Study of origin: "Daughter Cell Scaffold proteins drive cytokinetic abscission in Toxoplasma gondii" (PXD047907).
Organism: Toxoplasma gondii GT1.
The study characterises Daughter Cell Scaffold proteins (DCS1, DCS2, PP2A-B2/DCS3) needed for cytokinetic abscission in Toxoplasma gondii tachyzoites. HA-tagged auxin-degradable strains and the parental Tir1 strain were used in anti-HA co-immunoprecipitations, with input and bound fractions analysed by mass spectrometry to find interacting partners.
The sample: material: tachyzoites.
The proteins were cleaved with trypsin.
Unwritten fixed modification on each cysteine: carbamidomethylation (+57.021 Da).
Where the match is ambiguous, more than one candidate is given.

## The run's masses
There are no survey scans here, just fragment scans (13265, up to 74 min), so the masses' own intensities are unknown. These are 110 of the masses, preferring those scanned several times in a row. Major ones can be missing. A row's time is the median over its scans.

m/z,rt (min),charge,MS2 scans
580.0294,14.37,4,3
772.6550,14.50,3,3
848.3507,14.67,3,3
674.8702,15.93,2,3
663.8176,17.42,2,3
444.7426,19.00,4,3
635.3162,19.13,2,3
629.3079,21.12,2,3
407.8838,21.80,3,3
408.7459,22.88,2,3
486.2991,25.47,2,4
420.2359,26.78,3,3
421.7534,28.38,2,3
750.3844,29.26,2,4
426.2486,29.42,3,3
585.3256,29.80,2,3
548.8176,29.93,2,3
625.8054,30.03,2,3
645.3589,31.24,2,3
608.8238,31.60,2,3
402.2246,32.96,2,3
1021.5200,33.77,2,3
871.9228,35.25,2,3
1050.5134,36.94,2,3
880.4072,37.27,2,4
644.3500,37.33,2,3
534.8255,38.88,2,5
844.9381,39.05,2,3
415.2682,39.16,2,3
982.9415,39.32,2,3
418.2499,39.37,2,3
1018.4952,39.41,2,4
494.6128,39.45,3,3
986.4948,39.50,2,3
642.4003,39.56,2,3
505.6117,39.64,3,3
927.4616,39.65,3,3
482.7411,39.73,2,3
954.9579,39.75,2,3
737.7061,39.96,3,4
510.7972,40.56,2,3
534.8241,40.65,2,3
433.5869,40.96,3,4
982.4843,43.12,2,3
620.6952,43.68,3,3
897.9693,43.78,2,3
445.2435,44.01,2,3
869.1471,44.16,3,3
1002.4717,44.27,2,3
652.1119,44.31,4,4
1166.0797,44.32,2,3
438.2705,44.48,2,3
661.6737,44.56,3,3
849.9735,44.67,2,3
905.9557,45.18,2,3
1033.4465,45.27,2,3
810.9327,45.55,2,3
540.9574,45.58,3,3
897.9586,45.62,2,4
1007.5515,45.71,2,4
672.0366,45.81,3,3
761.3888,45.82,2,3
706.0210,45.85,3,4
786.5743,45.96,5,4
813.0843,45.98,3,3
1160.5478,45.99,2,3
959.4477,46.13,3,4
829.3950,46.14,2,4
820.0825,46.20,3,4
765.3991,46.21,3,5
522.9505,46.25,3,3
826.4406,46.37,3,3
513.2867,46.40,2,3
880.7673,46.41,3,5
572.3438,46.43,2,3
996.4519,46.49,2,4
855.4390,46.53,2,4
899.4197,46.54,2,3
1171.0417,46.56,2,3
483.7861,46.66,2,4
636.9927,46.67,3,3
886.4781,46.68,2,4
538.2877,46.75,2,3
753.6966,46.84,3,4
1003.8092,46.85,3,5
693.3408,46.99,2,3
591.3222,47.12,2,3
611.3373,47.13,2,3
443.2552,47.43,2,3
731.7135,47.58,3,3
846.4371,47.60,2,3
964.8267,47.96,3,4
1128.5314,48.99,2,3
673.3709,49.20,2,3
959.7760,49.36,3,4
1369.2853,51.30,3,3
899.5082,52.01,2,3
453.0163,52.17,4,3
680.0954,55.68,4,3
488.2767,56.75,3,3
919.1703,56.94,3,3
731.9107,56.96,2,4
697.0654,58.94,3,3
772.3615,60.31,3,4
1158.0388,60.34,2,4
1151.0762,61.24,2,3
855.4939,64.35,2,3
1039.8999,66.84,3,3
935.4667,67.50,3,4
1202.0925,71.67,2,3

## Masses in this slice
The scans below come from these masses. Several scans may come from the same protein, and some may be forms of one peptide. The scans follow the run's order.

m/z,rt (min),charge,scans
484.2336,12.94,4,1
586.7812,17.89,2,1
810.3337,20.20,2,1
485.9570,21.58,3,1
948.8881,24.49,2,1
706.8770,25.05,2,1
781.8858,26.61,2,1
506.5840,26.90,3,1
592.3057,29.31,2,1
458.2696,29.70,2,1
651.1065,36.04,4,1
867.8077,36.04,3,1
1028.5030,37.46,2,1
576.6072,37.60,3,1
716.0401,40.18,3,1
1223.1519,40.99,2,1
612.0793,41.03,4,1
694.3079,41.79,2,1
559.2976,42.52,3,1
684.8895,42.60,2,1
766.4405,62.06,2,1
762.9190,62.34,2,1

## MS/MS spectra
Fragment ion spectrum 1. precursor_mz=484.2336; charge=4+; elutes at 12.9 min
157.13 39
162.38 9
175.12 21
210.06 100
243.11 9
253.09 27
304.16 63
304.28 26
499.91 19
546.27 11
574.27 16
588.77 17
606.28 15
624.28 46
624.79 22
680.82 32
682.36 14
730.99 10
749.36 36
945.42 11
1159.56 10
Assignments: 175.12 [y1 +R] | 304.16 [y2 +E] | 588.77 [y9^2+] | 624.28 [y10^2+ +A] | 680.82 [y11^2+ +L] | 749.36 [y12^2+ +H] | 499.91 [y12^3+] | 574.27 [b5] | 157.13 [a2] | 253.09 [internal DH]
Top hit: ALDHHLAESQEQRDER
Assignment confidence: 90%

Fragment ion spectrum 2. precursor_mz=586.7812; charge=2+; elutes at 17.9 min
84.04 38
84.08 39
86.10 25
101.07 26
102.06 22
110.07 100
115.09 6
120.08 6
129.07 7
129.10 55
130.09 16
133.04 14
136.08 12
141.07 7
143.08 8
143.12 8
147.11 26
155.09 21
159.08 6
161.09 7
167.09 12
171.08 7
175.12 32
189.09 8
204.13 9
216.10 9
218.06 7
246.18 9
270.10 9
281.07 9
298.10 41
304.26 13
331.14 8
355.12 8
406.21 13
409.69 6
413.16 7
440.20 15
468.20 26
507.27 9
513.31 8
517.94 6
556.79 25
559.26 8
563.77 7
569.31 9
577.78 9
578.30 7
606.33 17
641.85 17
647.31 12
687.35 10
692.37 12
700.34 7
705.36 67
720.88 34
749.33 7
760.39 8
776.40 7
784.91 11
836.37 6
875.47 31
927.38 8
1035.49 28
Assignments: 147.11 [y1 +K] | 246.18 [y2 +V] | 406.21 [y3 +C] | 507.27 [y4 +T] | 705.36 [y6 +PT] | 875.47 [y8 +GL] | 1035.49 [y9 +C] | 298.10 [b2 +HC] | 355.12 [b3 +G] | 468.20 [b4 +L] | 927.38 [b8] | 129.10 [y1-H2O] | 130.09 [y1-NH3] | 687.35 [y6-H2O] | 749.33 [b7-H2O] | 270.10 [a2] | 440.20 [a4] | 577.78 [prec-H2O^2+] | 218.06 [internal CG] | 331.14 [internal CGL] | 559.26 [internal PTTCV] | 84.08 [immonium K-NH3] | 86.10 [immonium L/I] | 110.07 [immonium H] | 133.04 [immonium C(cam)]
Top hit: HCGLPTTCVK
Assignment confidence: 99%

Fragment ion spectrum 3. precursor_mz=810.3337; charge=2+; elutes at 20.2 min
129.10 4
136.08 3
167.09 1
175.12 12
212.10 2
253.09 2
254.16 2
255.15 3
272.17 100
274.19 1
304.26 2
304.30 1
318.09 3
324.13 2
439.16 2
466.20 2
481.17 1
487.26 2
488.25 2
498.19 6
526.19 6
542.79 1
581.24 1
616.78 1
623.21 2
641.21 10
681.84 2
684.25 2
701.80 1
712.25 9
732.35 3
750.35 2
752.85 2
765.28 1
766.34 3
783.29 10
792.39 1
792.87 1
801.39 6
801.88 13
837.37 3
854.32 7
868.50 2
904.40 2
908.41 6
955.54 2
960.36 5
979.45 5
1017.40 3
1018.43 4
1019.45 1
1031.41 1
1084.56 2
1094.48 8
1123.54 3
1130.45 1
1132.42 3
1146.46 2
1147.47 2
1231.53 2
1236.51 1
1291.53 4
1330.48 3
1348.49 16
Assignments: 175.12 [y1 +R] | 272.17 [y2 +P] | 488.25 [y4 +TD] | 766.34 [y6 +YD] | 837.37 [y7 +A] | 908.41 [y8 +A] | 979.45 [y9 +A] | 1094.48 [y10 +D] | 1231.53 [y11 +H] | 318.09 [b3 +SDD] | 526.19 [b5 +AH] | 641.21 [b6 +D] | 712.25 [b7 +A] | 783.29 [b8 +A] | 854.32 [b9 +A] | 1017.40 [b10 +Y] | 1132.42 [b11 +D] | 1348.49 [b13 +TD] | 254.16 [y2-H2O] | 255.15 [y2-NH3] | 623.21 [b6-H2O] | 765.28 [b8-H2O] | 1330.48 [b13-H2O] | 498.19 [a5] | 684.25 [a7] | 253.09 [internal HD] | 324.13 [internal DAH] | 439.16 [internal DDAH] | 136.08 [immonium Y]
Top hit: SDDAHDAAAYDTDPR
Assignment confidence: 99%

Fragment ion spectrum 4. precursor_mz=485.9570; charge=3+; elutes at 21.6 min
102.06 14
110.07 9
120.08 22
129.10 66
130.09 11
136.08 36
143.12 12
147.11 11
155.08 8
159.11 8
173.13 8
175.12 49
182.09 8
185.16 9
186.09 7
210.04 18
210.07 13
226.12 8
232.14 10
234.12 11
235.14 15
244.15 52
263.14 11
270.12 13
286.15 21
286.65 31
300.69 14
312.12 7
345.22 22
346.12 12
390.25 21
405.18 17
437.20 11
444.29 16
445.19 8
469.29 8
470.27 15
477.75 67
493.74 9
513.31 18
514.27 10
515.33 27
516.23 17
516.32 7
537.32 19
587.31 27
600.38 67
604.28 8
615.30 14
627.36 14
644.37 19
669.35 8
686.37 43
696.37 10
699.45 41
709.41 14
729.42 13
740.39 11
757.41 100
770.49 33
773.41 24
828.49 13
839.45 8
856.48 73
Assignments: 175.12 [y1 +R] | 390.25 [y3 +SK] | 244.15 [y4^2+ +P] | 600.38 [y5 +I] | 300.69 [y5^2+] | 699.45 [y6 +V] | 770.49 [y7 +A] | 686.37 [b6] | 757.41 [b7 +A] | 856.48 [b8 +V] | 469.29 [y4-H2O] | 470.27 [y4-NH3] | 235.14 [y4-H2O^2+] | 669.35 [b6-NH3] | 740.39 [b7-NH3] | 839.45 [b8-NH3] | 729.42 [a7] | 828.49 [a8] | 346.12 [internal SEE] | 445.19 [internal SEEV] | 102.06 [immonium E]
Top hit: KISEEVAVIPSKR
Assignment confidence: 99%
Likely also present: QAEEAVLGR (2+, m/z 486.76): 232.14 [y2] | 345.22 [y3] | 444.29 [y4] | 515.33 [y5] | 644.37 [y6] | 773.41 [y7]

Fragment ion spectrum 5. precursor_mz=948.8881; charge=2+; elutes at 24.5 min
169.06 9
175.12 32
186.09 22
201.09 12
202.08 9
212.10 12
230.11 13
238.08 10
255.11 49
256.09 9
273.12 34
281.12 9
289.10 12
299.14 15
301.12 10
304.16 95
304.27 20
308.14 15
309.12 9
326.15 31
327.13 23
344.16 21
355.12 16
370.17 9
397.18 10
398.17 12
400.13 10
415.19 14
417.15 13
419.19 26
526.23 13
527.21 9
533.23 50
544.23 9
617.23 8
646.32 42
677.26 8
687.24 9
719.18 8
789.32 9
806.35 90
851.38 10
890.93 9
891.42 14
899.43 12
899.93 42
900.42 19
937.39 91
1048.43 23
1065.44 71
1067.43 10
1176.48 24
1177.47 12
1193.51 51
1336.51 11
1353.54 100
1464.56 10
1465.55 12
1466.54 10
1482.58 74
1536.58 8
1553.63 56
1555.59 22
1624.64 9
Assignments: 175.12 [y1 +R] | 304.16 [y2 +E] | 419.19 [y3 +D] | 533.23 [y4 +N] | 646.32 [y5 +L] | 806.35 [y6 +C] | 937.39 [y7 +M] | 1065.44 [y8 +Q] | 1193.51 [y9 +Q] | 1353.54 [y10 +C] | 1482.58 [y11 +E] | 1553.63 [y12 +A] | 1624.64 [y13 +A] | 186.09 [b2 +AN] | 273.12 [b3 +S] | 344.16 [b4 +A] | 415.19 [b5 +A] | 544.23 [b6 +E] | 789.32 [y6-NH3] | 1048.43 [y8-NH3] | 1176.48 [y9-NH3] | 1336.51 [y10-NH3] | 1464.56 [y11-H2O] | 1465.55 [y11-NH3] | 1536.58 [y12-NH3] | 169.06 [b2-NH3] | 255.11 [b3-H2O] | 256.09 [b3-NH3] | 326.15 [b4-H2O] | 327.13 [b4-NH3] | 397.18 [b5-H2O] | 398.17 [b5-NH3] | 526.23 [b6-H2O] | 527.21 [b6-NH3] | 687.24 [b7-NH3] | 201.09 [internal AE] | 202.08 [internal NS] | 212.10 [internal SAA-H2O] | 230.11 [internal SAA] | 289.10 [internal CQ] | 417.15 [internal CQQ]
Top hit: ANSAAECQQMCLNDER
Assignment confidence: 99%

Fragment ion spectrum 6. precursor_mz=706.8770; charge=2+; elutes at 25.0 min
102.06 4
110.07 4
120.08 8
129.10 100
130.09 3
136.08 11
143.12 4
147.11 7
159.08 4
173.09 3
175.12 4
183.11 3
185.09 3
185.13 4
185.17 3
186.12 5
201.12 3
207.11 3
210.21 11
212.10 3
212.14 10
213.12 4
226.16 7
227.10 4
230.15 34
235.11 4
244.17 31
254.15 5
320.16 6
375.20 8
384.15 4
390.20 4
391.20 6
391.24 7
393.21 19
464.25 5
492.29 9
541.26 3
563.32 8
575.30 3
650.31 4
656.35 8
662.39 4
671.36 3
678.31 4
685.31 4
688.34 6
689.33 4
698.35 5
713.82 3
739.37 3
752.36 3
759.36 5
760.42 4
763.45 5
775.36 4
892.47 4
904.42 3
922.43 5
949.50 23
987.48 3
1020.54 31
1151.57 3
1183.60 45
Assignments: 147.11 [y1 +K] | 244.17 [y2 +P] | 391.24 [y3 +F] | 492.29 [y4 +T] | 563.32 [y5 +A] | 662.39 [y6 +V] | 892.47 [y8 +ET] | 949.50 [y9 +G] | 1020.54 [y10 +A] | 1183.60 [y11 +Y] | 656.35 [y12^2+ +K] | 230.15 [b2 +TK] | 393.21 [b3 +Y] | 464.25 [b4 +A] | 650.31 [b6 +GE] | 129.10 [y1-H2O] | 130.09 [y1-NH3] | 226.16 [y2-H2O] | 212.14 [b2-H2O] | 213.12 [b2-NH3] | 375.20 [b3-H2O] | 1151.57 [b11-H2O] | 173.09 [internal AT] | 183.11 [internal TV-H2O] | 201.12 [internal TV] | 207.11 [internal YA-CO] | 235.11 [internal YA] | 320.16 [internal ATF] | 102.06 [immonium E] | 120.08 [immonium F] | 136.08 [immonium Y]
Top hit: TKYAGETVATFPK
Assignment confidence: 99%

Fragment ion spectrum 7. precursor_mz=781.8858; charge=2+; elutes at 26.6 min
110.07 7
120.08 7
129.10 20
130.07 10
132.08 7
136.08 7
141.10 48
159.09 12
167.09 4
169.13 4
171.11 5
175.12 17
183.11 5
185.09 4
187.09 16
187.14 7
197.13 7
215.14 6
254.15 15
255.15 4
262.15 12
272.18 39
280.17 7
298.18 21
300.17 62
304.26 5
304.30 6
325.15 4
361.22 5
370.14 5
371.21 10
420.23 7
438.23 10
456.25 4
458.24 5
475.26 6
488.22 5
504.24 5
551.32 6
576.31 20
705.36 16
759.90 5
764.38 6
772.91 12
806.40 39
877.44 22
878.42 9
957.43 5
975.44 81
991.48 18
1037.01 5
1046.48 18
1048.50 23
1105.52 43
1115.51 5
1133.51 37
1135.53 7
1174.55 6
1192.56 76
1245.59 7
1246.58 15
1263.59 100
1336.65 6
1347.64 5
Assignments: 175.12 [y1 +R] | 262.15 [y2 +S] | 361.22 [y3 +V] | 475.26 [y4 +N] | 576.31 [y5 +T] | 705.36 [y6 +E] | 806.40 [y7 +T] | 877.44 [y8 +A] | 991.48 [y9 +N] | 1048.50 [y10 +G] | 1105.52 [y11 +G] | 1192.56 [y12 +S] | 1263.59 [y13 +A] | 300.17 [b2 +LW] | 371.21 [b3 +A] | 458.24 [b4 +S] | 1174.55 [y12-H2O] | 1245.59 [y13-H2O] | 1246.58 [y13-NH3] | 272.18 [a2] | 159.09 [immonium W]
Top hit: LWASGGNATETNVSR
Assignment confidence: 99%

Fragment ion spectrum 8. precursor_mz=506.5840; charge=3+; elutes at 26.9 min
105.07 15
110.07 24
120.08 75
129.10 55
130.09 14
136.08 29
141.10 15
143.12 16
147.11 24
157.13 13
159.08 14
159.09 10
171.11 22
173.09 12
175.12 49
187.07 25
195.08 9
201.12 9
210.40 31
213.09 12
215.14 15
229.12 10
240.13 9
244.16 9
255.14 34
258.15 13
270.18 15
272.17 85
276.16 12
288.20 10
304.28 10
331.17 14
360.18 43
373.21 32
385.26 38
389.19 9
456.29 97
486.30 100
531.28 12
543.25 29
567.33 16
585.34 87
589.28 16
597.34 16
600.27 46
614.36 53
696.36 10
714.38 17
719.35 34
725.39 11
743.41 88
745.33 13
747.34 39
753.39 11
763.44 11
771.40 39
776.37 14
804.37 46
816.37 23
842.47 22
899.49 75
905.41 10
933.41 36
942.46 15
Assignments: 175.12 [y1 +R] | 272.17 [y2 +P] | 385.26 [y3 +L] | 456.29 [y4 +A] | 585.34 [y5 +E] | 714.38 [y6 +E] | 771.40 [y7 +G] | 331.17 [b3 +SSR] | 543.25 [b5 +PD] | 600.27 [b6 +G] | 747.34 [b7 +F] | 804.37 [b8 +G] | 933.41 [b9 +E] | 255.14 [y2-NH3] | 567.33 [y5-H2O] | 696.36 [y6-H2O] | 753.39 [y7-H2O] | 719.35 [a7] | 776.37 [a8] | 905.41 [a9] | 159.08 [internal GE-CO] | 187.07 [internal GE] | 213.09 [internal PD] | 120.08 [immonium F]
Top hit: SSRPDGFGEEALPR
Assignment confidence: 99%

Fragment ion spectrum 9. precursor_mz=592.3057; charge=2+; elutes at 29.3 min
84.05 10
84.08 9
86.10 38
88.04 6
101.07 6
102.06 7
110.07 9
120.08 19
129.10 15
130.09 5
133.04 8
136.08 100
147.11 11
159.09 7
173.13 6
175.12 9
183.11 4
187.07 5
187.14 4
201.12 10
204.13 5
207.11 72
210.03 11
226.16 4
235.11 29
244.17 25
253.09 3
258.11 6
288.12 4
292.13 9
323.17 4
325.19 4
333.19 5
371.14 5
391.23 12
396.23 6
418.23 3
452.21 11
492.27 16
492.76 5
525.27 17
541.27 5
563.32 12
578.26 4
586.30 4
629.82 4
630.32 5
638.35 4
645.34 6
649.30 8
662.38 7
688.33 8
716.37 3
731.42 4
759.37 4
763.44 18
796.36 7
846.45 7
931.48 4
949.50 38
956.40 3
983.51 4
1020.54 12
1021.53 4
Against scan 6, the neutral mass is about 229.14 Da lighter. Shared peaks include that scan's y1, y2, y3, y5, y9 and y10. Moved by the same mass: that scan's b4 to 235.11 (b2 here).
Assignments: 147.11 [y1 +K] | 244.17 [y2 +P] | 391.23 [y3 +F] | 563.32 [y5 +AT] | 763.44 [y7 +TV] | 949.50 [y9 +GE] | 1020.54 [y10 +A] | 235.11 [b2 +YA] | 292.13 [b3 +G] | 129.10 [y1-H2O] | 130.09 [y1-NH3] | 226.16 [y2-H2O] | 931.48 [y9-H2O] | 207.11 [a2] | 173.13 [internal TV-CO] | 183.11 [internal TV-H2O] | 187.07 [internal GE] | 201.12 [internal TV] | 258.11 [internal AGE] | 288.12 [internal GET] | 84.05 [immonium E-H2O] | 84.08 [immonium K-NH3] | 102.06 [immonium E] | 120.08 [immonium F] | 136.08 [immonium Y]
Top hit: YAGETVATFPK
Assignment confidence: 99%

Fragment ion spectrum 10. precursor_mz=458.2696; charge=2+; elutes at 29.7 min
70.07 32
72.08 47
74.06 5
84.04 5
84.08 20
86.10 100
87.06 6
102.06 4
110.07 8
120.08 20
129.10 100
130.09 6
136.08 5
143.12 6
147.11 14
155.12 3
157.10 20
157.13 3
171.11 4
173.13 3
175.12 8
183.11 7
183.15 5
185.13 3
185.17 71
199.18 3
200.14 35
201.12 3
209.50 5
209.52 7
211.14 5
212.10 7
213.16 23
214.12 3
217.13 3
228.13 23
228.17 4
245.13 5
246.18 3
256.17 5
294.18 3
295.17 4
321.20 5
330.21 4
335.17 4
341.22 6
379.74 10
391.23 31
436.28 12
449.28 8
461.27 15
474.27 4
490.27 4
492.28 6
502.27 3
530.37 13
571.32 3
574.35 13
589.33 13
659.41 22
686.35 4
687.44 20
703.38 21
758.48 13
Assignments: 147.11 [y1 +K] | 294.18 [y2 +F] | 391.23 [y3 +P] | 492.28 [y4 +T] | 589.33 [y5 +P] | 295.17 [y5^2+] | 703.38 [y6 +N] | 213.16 [b2 +LV] | 129.10 [y1-H2O] | 130.09 [y1-NH3] | 474.27 [y4-H2O] | 571.32 [y5-H2O] | 686.35 [y6-NH3] | 185.17 [a2] | 212.10 [internal NP] | 214.12 [internal VN] | 217.13 [internal PF-CO] | 245.13 [internal PF] | 70.07 [immonium P] | 72.08 [immonium V] | 74.06 [immonium T] | 84.08 [immonium K-NH3] | 86.10 [immonium L/I] | 87.06 [immonium N] | 120.08 [immonium F]
Top hit: LVNPTPFK
Assignment confidence: 99%

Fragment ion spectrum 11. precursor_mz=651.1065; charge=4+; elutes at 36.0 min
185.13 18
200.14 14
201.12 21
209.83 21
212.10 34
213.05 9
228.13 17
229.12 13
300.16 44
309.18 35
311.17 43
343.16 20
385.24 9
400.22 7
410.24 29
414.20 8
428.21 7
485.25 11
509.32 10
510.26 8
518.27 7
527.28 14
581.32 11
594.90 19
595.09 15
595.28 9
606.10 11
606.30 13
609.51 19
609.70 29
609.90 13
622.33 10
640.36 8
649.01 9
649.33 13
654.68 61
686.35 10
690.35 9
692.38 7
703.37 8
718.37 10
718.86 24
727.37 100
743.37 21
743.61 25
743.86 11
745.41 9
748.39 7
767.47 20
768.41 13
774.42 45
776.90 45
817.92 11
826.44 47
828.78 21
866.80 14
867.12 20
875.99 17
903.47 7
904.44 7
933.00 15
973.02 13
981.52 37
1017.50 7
Assignments: 727.37 [y13^2+] | 485.25 [y13^3+] | 776.90 [y14^2+ +V] | 518.27 [y14^3+] | 826.44 [y15^2+ +V] | 933.00 [y17^2+ +NV] | 622.33 [y17^3+] | 981.52 [y18^2+ +P] | 654.68 [y18^3+] | 692.38 [y19^3+ +L] | 185.13 [b2 +AL] | 300.16 [b3 +D] | 527.28 [b5 +IN] | 640.36 [b6 +L] | 718.37 [y13-H2O^2+] | 718.86 [y13-NH3^2+] | 817.92 [y15-NH3^2+] | 510.26 [b5-NH3] | 200.14 [internal IN-CO] | 201.12 [internal LD-CO] | 212.10 [internal PN] | 228.13 [internal IN] | 229.12 [internal LD] | 311.17 [internal PNV] | 343.16 [internal DIN] | 410.24 [internal PNVV]
Top hit: ALDINLPNVVVPSAGRPSNNQNRR
Assignment confidence: 90%

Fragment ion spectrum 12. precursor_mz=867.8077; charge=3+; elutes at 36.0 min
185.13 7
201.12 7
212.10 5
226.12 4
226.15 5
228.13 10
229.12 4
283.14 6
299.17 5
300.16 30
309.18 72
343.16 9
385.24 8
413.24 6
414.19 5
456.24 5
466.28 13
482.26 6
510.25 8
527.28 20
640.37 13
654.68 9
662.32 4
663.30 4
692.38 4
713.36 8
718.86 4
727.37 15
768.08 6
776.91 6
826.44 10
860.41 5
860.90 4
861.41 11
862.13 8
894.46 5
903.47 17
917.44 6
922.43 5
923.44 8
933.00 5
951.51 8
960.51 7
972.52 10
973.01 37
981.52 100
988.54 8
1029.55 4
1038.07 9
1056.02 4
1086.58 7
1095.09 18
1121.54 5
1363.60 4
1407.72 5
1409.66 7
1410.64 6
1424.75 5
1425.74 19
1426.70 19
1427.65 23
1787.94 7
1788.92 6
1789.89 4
The same neutral mass as scan 11, at another charge and at about the same time. Recurring here: that scan's b3, b5, b6, y13^2+, y14^2+, y15^2+, y17^2+ and y18^2+.
Assignments: 727.37 [y13^2+] | 776.91 [y14^2+ +V] | 826.44 [y15^2+ +V] | 933.00 [y17^2+ +NV] | 981.52 [y18^2+ +P] | 1038.07 [y19^2+ +L] | 1095.09 [y20^2+ +N] | 185.13 [b2 +AL] | 300.16 [b3 +D] | 413.24 [b4 +I] | 527.28 [b5 +N] | 640.37 [b6 +L] | 718.86 [y13-NH3^2+] | 972.52 [y18-H2O^2+] | 973.01 [y18-NH3^2+] | 1029.55 [y19-NH3^2+] | 1086.58 [y20-NH3^2+] | 510.25 [b5-NH3] | 385.24 [a4] | 862.13 [prec-NH3^3+] | 201.12 [internal LD-CO] | 212.10 [internal PN] | 228.13 [internal IN] | 229.12 [internal LD] | 343.16 [internal DIN] | 456.24 [internal LDIN]
Top hit: ALDINLPNVVVPSAGRPSNNQNRR
Assignment confidence: 90%

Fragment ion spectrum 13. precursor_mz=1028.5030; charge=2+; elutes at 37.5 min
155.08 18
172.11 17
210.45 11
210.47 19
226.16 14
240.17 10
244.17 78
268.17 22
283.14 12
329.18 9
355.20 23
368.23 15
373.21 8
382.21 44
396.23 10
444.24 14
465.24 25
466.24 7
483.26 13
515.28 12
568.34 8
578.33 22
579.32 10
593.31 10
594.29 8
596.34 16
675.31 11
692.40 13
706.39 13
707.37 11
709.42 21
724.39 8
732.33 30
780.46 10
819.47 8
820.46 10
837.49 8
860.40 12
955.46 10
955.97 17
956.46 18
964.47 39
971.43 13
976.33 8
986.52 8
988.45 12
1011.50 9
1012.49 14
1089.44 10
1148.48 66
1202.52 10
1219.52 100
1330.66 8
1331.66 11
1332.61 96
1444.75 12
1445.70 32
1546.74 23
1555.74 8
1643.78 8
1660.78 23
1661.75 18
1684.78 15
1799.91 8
Assignments: 244.17 [y2 +PK] | 373.21 [y3 +E] | 444.24 [y4 +A] | 515.28 [y5 +A] | 675.31 [y6 +C] | 732.33 [y7 +G] | 860.40 [y8 +Q] | 988.45 [y9 +Q] | 1148.48 [y10 +C] | 1219.52 [y11 +A] | 1332.61 [y12 +L] | 1445.70 [y13 +L] | 1546.74 [y14 +T] | 1660.78 [y15 +N] | 964.47 [y18^2+ +PGL] | 283.14 [b4] | 396.23 [b5 +L] | 724.39 [b8 +NTL] | 837.49 [b9 +L] | 226.16 [y2-H2O] | 355.20 [y3-H2O] | 971.43 [y9-NH3] | 955.46 [y18-H2O^2+] | 955.97 [y18-NH3^2+] | 593.31 [b7-H2O] | 594.29 [b7-NH3] | 706.39 [b8-H2O] | 707.37 [b8-NH3] | 819.47 [b9-H2O] | 820.46 [b9-NH3] | 368.23 [a5] | 155.08 [internal PG] | 268.17 [internal PGL] | 329.18 [internal LNT] | 382.21 [internal PGLN] | 483.26 [internal PGLNT] | 596.34 [internal PGLNTL]
Top hit: GAPGLNTLLACQQGCAAEPK
Assignment confidence: 99%

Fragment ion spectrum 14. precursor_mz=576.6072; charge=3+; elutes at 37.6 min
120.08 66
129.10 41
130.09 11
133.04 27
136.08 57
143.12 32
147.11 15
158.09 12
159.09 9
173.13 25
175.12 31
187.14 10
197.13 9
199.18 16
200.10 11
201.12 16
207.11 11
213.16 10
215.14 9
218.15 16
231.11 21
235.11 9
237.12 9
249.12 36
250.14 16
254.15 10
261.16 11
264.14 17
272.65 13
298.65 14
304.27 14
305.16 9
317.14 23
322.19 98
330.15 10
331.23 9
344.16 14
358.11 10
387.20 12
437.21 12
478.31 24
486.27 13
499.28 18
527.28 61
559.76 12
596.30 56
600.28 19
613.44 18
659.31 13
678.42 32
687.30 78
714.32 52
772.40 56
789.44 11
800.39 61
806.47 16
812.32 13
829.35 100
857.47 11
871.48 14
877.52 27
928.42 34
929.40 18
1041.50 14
Assignments: 175.12 [y1 +R] | 322.19 [y2 +F] | 437.21 [y3 +D] | 600.28 [y4 +Y] | 714.32 [y5 +N] | 829.35 [y6 +D] | 928.42 [y7 +V] | 1041.50 [y8 +L] | 317.14 [b2 +RC] | 527.28 [b4 +PL] | 264.14 [b4^2+] | 687.30 [b5 +C] | 344.16 [b5^2+] | 800.39 [b6 +L] | 158.09 [y1-NH3] | 305.16 [y2-NH3] | 812.32 [y6-NH3] | 499.28 [a4] | 659.31 [a5] | 772.40 [a6] | 213.16 [internal LV] | 120.08 [immonium F] | 133.04 [immonium C(cam)] | 136.08 [immonium Y]
Top hit: RCPLCLVDNYDFR
Assignment confidence: 99%
Likely also present: EFAQTVFLAK (2+, m/z 577.32): 147.11 [y1] | 218.15 [y2] | 331.23 [y3] | 478.31 [y4] | 806.47 [y7] | 877.52 [y8]

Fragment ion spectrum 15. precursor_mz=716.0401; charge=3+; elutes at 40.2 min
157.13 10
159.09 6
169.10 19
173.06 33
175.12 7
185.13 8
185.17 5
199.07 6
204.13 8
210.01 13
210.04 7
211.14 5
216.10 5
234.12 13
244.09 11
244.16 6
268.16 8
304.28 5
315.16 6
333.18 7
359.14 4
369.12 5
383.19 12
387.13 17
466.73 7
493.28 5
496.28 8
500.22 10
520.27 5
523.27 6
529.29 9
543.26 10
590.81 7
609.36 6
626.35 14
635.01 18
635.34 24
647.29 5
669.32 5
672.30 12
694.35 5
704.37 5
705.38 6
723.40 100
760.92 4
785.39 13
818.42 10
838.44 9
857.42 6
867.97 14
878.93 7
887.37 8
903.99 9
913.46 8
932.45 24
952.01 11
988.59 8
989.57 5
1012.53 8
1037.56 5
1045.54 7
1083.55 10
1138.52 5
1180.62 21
Assignments: 204.13 [y2 +GK] | 333.18 [y3 +E] | 529.29 [y5 +PV] | 626.35 [y6 +P] | 723.40 [y7 +P] | 838.44 [y8 +D] | 1037.56 [y10 +AK] | 704.37 [y13^2+ +LQE] | 760.92 [y14^2+ +L] | 818.42 [y15^2+ +D] | 867.97 [y16^2+ +V] | 952.01 [y18^2+ +PA] | 635.01 [y18^3+] | 173.06 [b2 +DG] | 244.09 [b3 +A] | 315.16 [y3-H2O] | 705.38 [y7-H2O] | 216.10 [a3] | 268.16 [internal PAV] | 383.19 [internal PAVD] | 496.28 [internal PAVDL] | 520.27 [internal PPPVE] | 609.36 [internal PAVDLL] | 635.34 [y18^3+ M+1]
Top hit: DGAPAVDLLQEAKDPPPVEGK
Assignment confidence: 99%

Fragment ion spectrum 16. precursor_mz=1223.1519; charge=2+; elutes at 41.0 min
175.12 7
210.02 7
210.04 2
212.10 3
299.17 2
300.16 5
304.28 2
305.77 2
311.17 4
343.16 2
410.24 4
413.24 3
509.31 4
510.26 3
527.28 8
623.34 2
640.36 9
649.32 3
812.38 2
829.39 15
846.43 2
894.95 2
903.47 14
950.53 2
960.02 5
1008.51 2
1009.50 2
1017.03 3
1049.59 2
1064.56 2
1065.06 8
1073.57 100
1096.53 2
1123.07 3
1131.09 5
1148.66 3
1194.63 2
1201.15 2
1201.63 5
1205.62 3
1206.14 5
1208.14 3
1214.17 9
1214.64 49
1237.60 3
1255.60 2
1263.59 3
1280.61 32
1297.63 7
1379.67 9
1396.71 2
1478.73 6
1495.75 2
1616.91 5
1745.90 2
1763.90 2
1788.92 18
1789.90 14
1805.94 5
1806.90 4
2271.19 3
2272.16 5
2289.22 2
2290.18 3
Relative to scan 11, this peptide measures about 156.11 Da lighter. Shared peaks include scan 11's b3, b5 and b6. Shifted by that mass, divided by the ion's charge: that scan's y13^2+ to 649.32 (y12^2+ here), y18^2+ to 903.47 (y17^2+ here).
Assignments: 175.12 [y1 +R] | 829.39 [y7] | 1297.63 [y12] | 649.32 [y12^2+] | 1396.71 [y13 +V] | 1495.75 [y14 +V] | 1805.94 [y17 +PNV] | 903.47 [y17^2+] | 960.02 [y18^2+ +L] | 1017.03 [y19^2+ +N] | 1073.57 [y20^2+ +I] | 1131.09 [y21^2+ +D] | 300.16 [b3 +ALD] | 413.24 [b4 +I] | 527.28 [b5 +N] | 640.36 [b6 +L] | 950.53 [b9 +PNV] | 1049.59 [b10 +V] | 1148.66 [b11 +V] | 1616.91 [b16] | 2271.19 [b22] | 812.38 [y7-NH3] | 1096.53 [y10-NH3] | 1280.61 [y12-NH3] | 1379.67 [y13-NH3] | 1478.73 [y14-NH3] | 846.43 [y16-NH3^2+] | 1788.92 [y17-NH3] | 894.95 [y17-NH3^2+] | 1008.51 [y19-NH3^2+] | 1064.56 [y20-H2O^2+] | 1065.06 [y20-NH3^2+] | 510.26 [b5-NH3] | 623.34 [b6-NH3] | 1214.17 [prec-H2O^2+] | 1214.64 [prec-NH3^2+] | 212.10 [internal PN] | 311.17 [internal PNV] | 343.16 [internal DIN] | 410.24 [internal PNVV]
Top hit: ALDINLPNVVVPSAGRPSNNQNR
Assignment confidence: 90%

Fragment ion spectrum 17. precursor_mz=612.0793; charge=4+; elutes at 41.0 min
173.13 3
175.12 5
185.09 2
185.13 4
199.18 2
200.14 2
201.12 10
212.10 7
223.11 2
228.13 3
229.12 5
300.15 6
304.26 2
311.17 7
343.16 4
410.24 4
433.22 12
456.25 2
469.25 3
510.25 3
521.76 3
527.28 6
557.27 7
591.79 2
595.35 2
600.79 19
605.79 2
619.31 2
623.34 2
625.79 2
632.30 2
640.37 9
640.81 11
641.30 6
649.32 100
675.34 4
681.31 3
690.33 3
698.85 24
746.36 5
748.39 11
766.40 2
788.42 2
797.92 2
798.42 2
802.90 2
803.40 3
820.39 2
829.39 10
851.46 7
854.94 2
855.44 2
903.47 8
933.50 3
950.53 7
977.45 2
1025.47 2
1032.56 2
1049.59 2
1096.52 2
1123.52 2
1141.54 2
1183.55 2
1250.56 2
Same neutral mass as scan 16, at another charge and at about the same time. The peaks in common include scan 16's b5, b6, b9, b10, y1, y7, y12^2+ and y17^2+.
Assignments: 175.12 [y1 +R] | 829.39 [y7] | 521.76 [y9^2+ +GR] | 557.27 [y10^2+ +A] | 600.79 [y11^2+ +S] | 649.32 [y12^2+ +P] | 433.22 [y12^3+] | 698.85 [y13^2+ +V] | 748.39 [y14^2+ +V] | 797.92 [y15^2+ +V] | 854.94 [y16^2+ +N] | 903.47 [y17^2+ +P] | 185.13 [b2 +AL] | 300.15 [b3 +D] | 527.28 [b5 +IN] | 640.37 [b6 +L] | 851.46 [b8 +PN] | 950.53 [b9 +V] | 1049.59 [b10 +V] | 1025.47 [y9-NH3] | 1096.52 [y10-NH3] | 1183.55 [y11-NH3] | 591.79 [y11-H2O^2+] | 640.81 [y12-NH3^2+] | 690.33 [y13-NH3^2+] | 510.25 [b5-NH3] | 623.34 [b6-NH3] | 933.50 [b9-NH3] | 1032.56 [b10-NH3] | 185.09 [internal PS] | 200.14 [internal IN-CO] | 201.12 [internal LD-CO] | 212.10 [internal PN] | 228.13 [internal IN] | 229.12 [internal LD] | 311.17 [internal PNV] | 343.16 [internal DIN] | 410.24 [internal PNVV] | 469.25 [internal PSAGR] | 798.42 [y15^2+ M+1] | 855.44 [y16^2+ M+1]
Top hit: ALDINLPNVVVPSAGRPSNNQNR
Assignment confidence: 99%

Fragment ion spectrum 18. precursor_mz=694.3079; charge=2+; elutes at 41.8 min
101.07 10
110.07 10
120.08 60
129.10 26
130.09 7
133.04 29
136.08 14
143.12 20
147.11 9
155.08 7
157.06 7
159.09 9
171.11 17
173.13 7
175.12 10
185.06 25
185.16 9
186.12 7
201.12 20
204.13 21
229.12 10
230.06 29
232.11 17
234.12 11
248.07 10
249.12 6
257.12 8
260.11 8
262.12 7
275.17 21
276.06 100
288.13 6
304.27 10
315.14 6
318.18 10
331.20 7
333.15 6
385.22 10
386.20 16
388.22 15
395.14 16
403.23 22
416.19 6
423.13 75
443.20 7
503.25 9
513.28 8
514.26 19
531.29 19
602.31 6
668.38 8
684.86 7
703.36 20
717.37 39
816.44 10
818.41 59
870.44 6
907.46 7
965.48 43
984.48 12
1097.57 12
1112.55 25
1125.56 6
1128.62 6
Assignments: 147.11 [y1 +K] | 204.13 [y2 +G] | 275.17 [y3 +A] | 403.23 [y4 +Q] | 531.29 [y5 +Q] | 717.37 [y6 +W] | 818.41 [y7 +T] | 965.48 [y8 +F] | 1112.55 [y9 +F] | 276.06 [b2 +CD] | 423.13 [b3 +F] | 129.10 [y1-H2O] | 130.09 [y1-NH3] | 186.12 [y2-H2O] | 385.22 [y4-H2O] | 386.20 [y4-NH3] | 514.26 [y5-NH3] | 133.04 [a1] | 248.07 [a2] | 395.14 [a3] | 249.12 [internal FT] | 257.12 [internal QQ] | 288.13 [internal TW] | 315.14 [internal WQ] | 416.19 [internal TWQ] | 443.20 [internal WQQ] | 101.07 [immonium Q] | 120.08 [immonium F] | 159.09 [immonium W]
Top hit: CDFFTWQQAGK
Assignment confidence: 99%

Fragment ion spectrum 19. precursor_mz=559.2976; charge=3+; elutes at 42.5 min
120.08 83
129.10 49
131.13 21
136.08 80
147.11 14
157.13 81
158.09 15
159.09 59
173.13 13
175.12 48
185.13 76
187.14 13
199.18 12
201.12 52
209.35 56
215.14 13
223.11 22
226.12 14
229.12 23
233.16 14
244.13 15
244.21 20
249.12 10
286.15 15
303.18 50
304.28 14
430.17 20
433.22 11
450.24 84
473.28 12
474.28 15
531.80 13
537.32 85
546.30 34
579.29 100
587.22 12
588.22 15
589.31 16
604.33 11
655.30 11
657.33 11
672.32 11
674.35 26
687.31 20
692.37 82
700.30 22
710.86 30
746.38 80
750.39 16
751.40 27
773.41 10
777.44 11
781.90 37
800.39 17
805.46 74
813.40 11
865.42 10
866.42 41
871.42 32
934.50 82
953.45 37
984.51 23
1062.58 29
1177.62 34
Assignments: 175.12 [y1 +R] | 303.18 [y3 +GA] | 450.24 [y4 +F] | 579.29 [y5 +E] | 692.37 [y6 +L] | 805.46 [y7 +L] | 934.50 [y8 +E] | 1062.58 [y9 +K] | 531.80 [y9^2+] | 1177.62 [y10 +D] | 589.31 [y10^2+] | 710.86 [y12^2+ +GW] | 746.38 [y13^2+ +A] | 781.90 [y14^2+ +A] | 185.13 [b2 +LA] | 871.42 [b8] | 984.51 [b9 +L] | 158.09 [y1-NH3] | 286.15 [y3-NH3] | 433.22 [y4-NH3] | 157.13 [a2] | 244.13 [internal DK] | 430.17 [internal AGWD] | 120.08 [immonium F] | 159.09 [immonium W]
Top hit: LAAGWDKELLEFGAR
Assignment confidence: 99%

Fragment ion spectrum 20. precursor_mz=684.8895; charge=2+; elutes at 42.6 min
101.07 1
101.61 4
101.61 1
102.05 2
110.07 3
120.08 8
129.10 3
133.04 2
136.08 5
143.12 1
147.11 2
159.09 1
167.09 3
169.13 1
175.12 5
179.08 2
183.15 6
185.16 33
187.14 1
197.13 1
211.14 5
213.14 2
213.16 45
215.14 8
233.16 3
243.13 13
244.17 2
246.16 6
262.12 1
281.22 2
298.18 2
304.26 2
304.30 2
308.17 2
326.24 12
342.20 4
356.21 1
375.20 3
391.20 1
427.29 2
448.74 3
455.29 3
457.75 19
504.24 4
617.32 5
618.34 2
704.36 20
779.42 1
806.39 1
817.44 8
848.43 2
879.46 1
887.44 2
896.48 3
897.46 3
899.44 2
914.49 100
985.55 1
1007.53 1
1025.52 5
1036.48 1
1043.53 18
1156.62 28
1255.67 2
Assignments: 175.12 [y1 +R] | 246.16 [y2 +A] | 375.20 [y3 +E] | 504.24 [y4 +E] | 617.32 [y5 +L] | 704.36 [y6 +S] | 817.44 [y7 +L] | 914.49 [y8 +P] | 457.75 [y8^2+] | 1043.53 [y9 +E] | 1156.62 [y10 +L] | 1255.67 [y11 +V] | 213.16 [b2 +LV] | 326.24 [b3 +L] | 455.29 [b4 +E] | 896.48 [y8-H2O] | 897.46 [y8-NH3] | 448.74 [y8-H2O^2+] | 1025.52 [y9-H2O] | 185.16 [a2] | 427.29 [a4] | 183.15 [internal PL-CO] | 211.14 [internal PL] | 215.14 [internal LE-CO] | 243.13 [internal LE] | 298.18 [internal PLS] | 342.20 [internal VLE] | 102.05 [immonium E]
Top hit: LVLEPLSLEEAR
Assignment confidence: 99%

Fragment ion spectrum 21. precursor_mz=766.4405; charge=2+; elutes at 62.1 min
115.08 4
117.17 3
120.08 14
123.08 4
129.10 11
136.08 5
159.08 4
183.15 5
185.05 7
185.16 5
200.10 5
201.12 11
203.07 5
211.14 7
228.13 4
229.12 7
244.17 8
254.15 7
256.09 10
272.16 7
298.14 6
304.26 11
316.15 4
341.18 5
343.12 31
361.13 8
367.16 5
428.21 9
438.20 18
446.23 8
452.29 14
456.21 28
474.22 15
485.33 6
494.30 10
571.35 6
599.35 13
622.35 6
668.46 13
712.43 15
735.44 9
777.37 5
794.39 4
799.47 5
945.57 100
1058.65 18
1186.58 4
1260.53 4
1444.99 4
Assignments: 494.30 [y4] | 622.35 [y5 +Q] | 735.44 [y6 +L] | 945.57 [y8 +PL] | 1058.65 [y9 +I] | 203.07 [b2 +DS] | 361.13 [b4 +AS] | 474.22 [b5 +L] | 129.10 [y1-H2O] | 185.05 [b2-H2O] | 256.09 [b3-H2O] | 343.12 [b4-H2O] | 456.21 [b5-H2O] | 446.23 [a5] | 159.08 [internal SA] | 183.15 [internal IP-CO] | 201.12 [internal SL] | 211.14 [internal IP] | 254.15 [internal ASL-H2O] | 272.16 [internal ASL] | 452.29 [internal PLLQ] | 599.35 [internal PLLQF] | 120.08 [immonium F]
Top hit: DSASLIPLLQFISK
Assignment confidence: 99%

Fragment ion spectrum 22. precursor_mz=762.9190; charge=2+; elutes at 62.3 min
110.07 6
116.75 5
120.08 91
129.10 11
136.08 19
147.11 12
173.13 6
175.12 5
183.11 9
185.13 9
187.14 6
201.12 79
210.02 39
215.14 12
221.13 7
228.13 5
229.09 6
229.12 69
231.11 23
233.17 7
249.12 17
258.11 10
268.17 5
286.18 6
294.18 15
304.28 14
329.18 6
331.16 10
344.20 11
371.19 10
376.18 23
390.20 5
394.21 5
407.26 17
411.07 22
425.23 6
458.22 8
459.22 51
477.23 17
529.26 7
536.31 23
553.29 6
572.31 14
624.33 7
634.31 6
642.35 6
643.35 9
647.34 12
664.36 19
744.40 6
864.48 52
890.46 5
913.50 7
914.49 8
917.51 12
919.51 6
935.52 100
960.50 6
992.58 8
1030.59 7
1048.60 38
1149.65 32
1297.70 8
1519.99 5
Assignments: 147.11 [y1 +K] | 294.18 [y2 +F] | 407.26 [y3 +L] | 536.31 [y4 +E] | 664.36 [y5 +Q] | 864.48 [y7 +TV] | 935.52 [y8 +A] | 1048.60 [y9 +L] | 1149.65 [y10 +T] | 229.12 [b2 +DL] | 376.18 [b3 +F] | 477.23 [b4 +T] | 129.10 [y1-H2O] | 647.34 [y5-NH3] | 917.51 [y8-H2O] | 1030.59 [y9-H2O] | 459.22 [b4-H2O] | 572.31 [b5-H2O] | 643.35 [b6-H2O] | 201.12 [a2] | 185.13 [internal LA] | 187.14 [internal TL-CO] | 215.14 [internal TL] | 221.13 [internal FT-CO] | 228.13 [internal VQ] | 231.11 [internal FT-H2O] | 249.12 [internal FT] | 258.11 [internal QE] | 268.17 [internal TLA-H2O] | 286.18 [internal TLA] | 329.18 [internal TVQ] | 371.19 [internal QEL] | 390.20 [internal ELF] | 458.22 [internal TVQE] | 120.08 [immonium F]
Top hit: DLFTLATVQELFK
Assignment confidence: 99%

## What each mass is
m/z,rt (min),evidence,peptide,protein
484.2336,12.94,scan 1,ALDHHLAESQEQRDER,Uncharacterized protein (S7VTN5)
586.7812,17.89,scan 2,HCGLPTTCVK,Microneme protein MIC17A (S7UGM9)
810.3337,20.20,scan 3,SDDAHDAAAYDTDPR,RNA recognition motif-containing protein (S7WAA2)
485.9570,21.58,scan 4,KISEEVAVIPSKR,Ribosomal protein RPS17 (A0A125YWE7)
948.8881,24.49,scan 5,ANSAAECQQMCLNDER,Microneme protein MIC17A (S7UGM9)
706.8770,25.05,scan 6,TKYAGETVATFPK,Microneme protein MIC17A (S7UGM9)
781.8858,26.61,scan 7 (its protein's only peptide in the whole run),LWASGGNATETNVSR,2OG-Fe(II) oxygenase family protein (S7W369) (rests on one peptide)
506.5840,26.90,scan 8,SSRPDGFGEEALPR,RNA recognition motif-containing protein (S7WAA2)
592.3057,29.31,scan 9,YAGETVATFPK,Microneme protein MIC17A (S7UGM9)
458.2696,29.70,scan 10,LVNPTPFK,Nicotinate phosphoribosyltransferase (S7UJM2)
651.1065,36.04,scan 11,ALDINLPNVVVPSAGRPSNNQNRR,Ribosomal protein RPS17 (A0A125YWE7)
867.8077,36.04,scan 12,ALDINLPNVVVPSAGRPSNNQNRR,Ribosomal protein RPS17 (A0A125YWE7)
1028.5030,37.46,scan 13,GAPGLNTLLACQQGCAAEPK,Microneme protein MIC17A (S7UGM9)
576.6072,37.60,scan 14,RCPLCLVDNYDFR,Microneme protein MIC17A (S7UGM9)
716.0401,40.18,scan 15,DGAPAVDLLQEAKDPPPVEGK,Nicotinate phosphoribosyltransferase (S7UJM2)
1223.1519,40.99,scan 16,ALDINLPNVVVPSAGRPSNNQNR,Ribosomal protein RPS17 (A0A125YWE7)
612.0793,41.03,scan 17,ALDINLPNVVVPSAGRPSNNQNR,Ribosomal protein RPS17 (A0A125YWE7)
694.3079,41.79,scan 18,CDFFTWQQAGK,Microneme protein MIC17A (S7UGM9)
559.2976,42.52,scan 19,LAAGWDKELLEFGAR,Nicotinate phosphoribosyltransferase (S7UJM2)
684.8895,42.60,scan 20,LVLEPLSLEEAR,Nicotinate phosphoribosyltransferase (S7UJM2)
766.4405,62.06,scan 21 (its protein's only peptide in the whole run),DSASLIPLLQFISK,"WD domain, G-beta repeat-containing protein (S7US24) (rests on one peptide)"
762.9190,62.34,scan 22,DLFTLATVQELFK,Uncharacterized protein (S7VTN5)

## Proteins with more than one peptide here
- Scans 1 and 22: 2 peptides of Uncharacterized protein (TGGT1_243460, S7VTN5). These scans cover residues 782-794 and 1348-1363 of its 2011 residues.
- Scans 2, 5, 6, 9, 13, 14 and 18: 7 peptides of Microneme protein MIC17A (TGGT1_200250, S7UGM9). These scans cover residues 123-135, 144-163, 224-250, 276-285 and 288-300 of its 351 residues.
- Scans 3 and 8: 2 peptides of RNA recognition motif-containing protein (TGGT1_217540, S7WAA2). These scans cover residues 96-109 and 208-222 of its 351 residues.
- Scans 4, 11, 12, 16 and 17: 3 peptides of Ribosomal protein RPS17 (TGGT1_207840, A0A125YWE7). These scans cover residues 33-45 and 108-131 of its 132 residues.
- Scans 10, 15, 19 and 20: 4 peptides of Nicotinate phosphoribosyltransferase (TGGT1_208530, S7UJM2). These scans cover residues 180-194, 475-495, 529-540 and 557-564 of its 589 residues.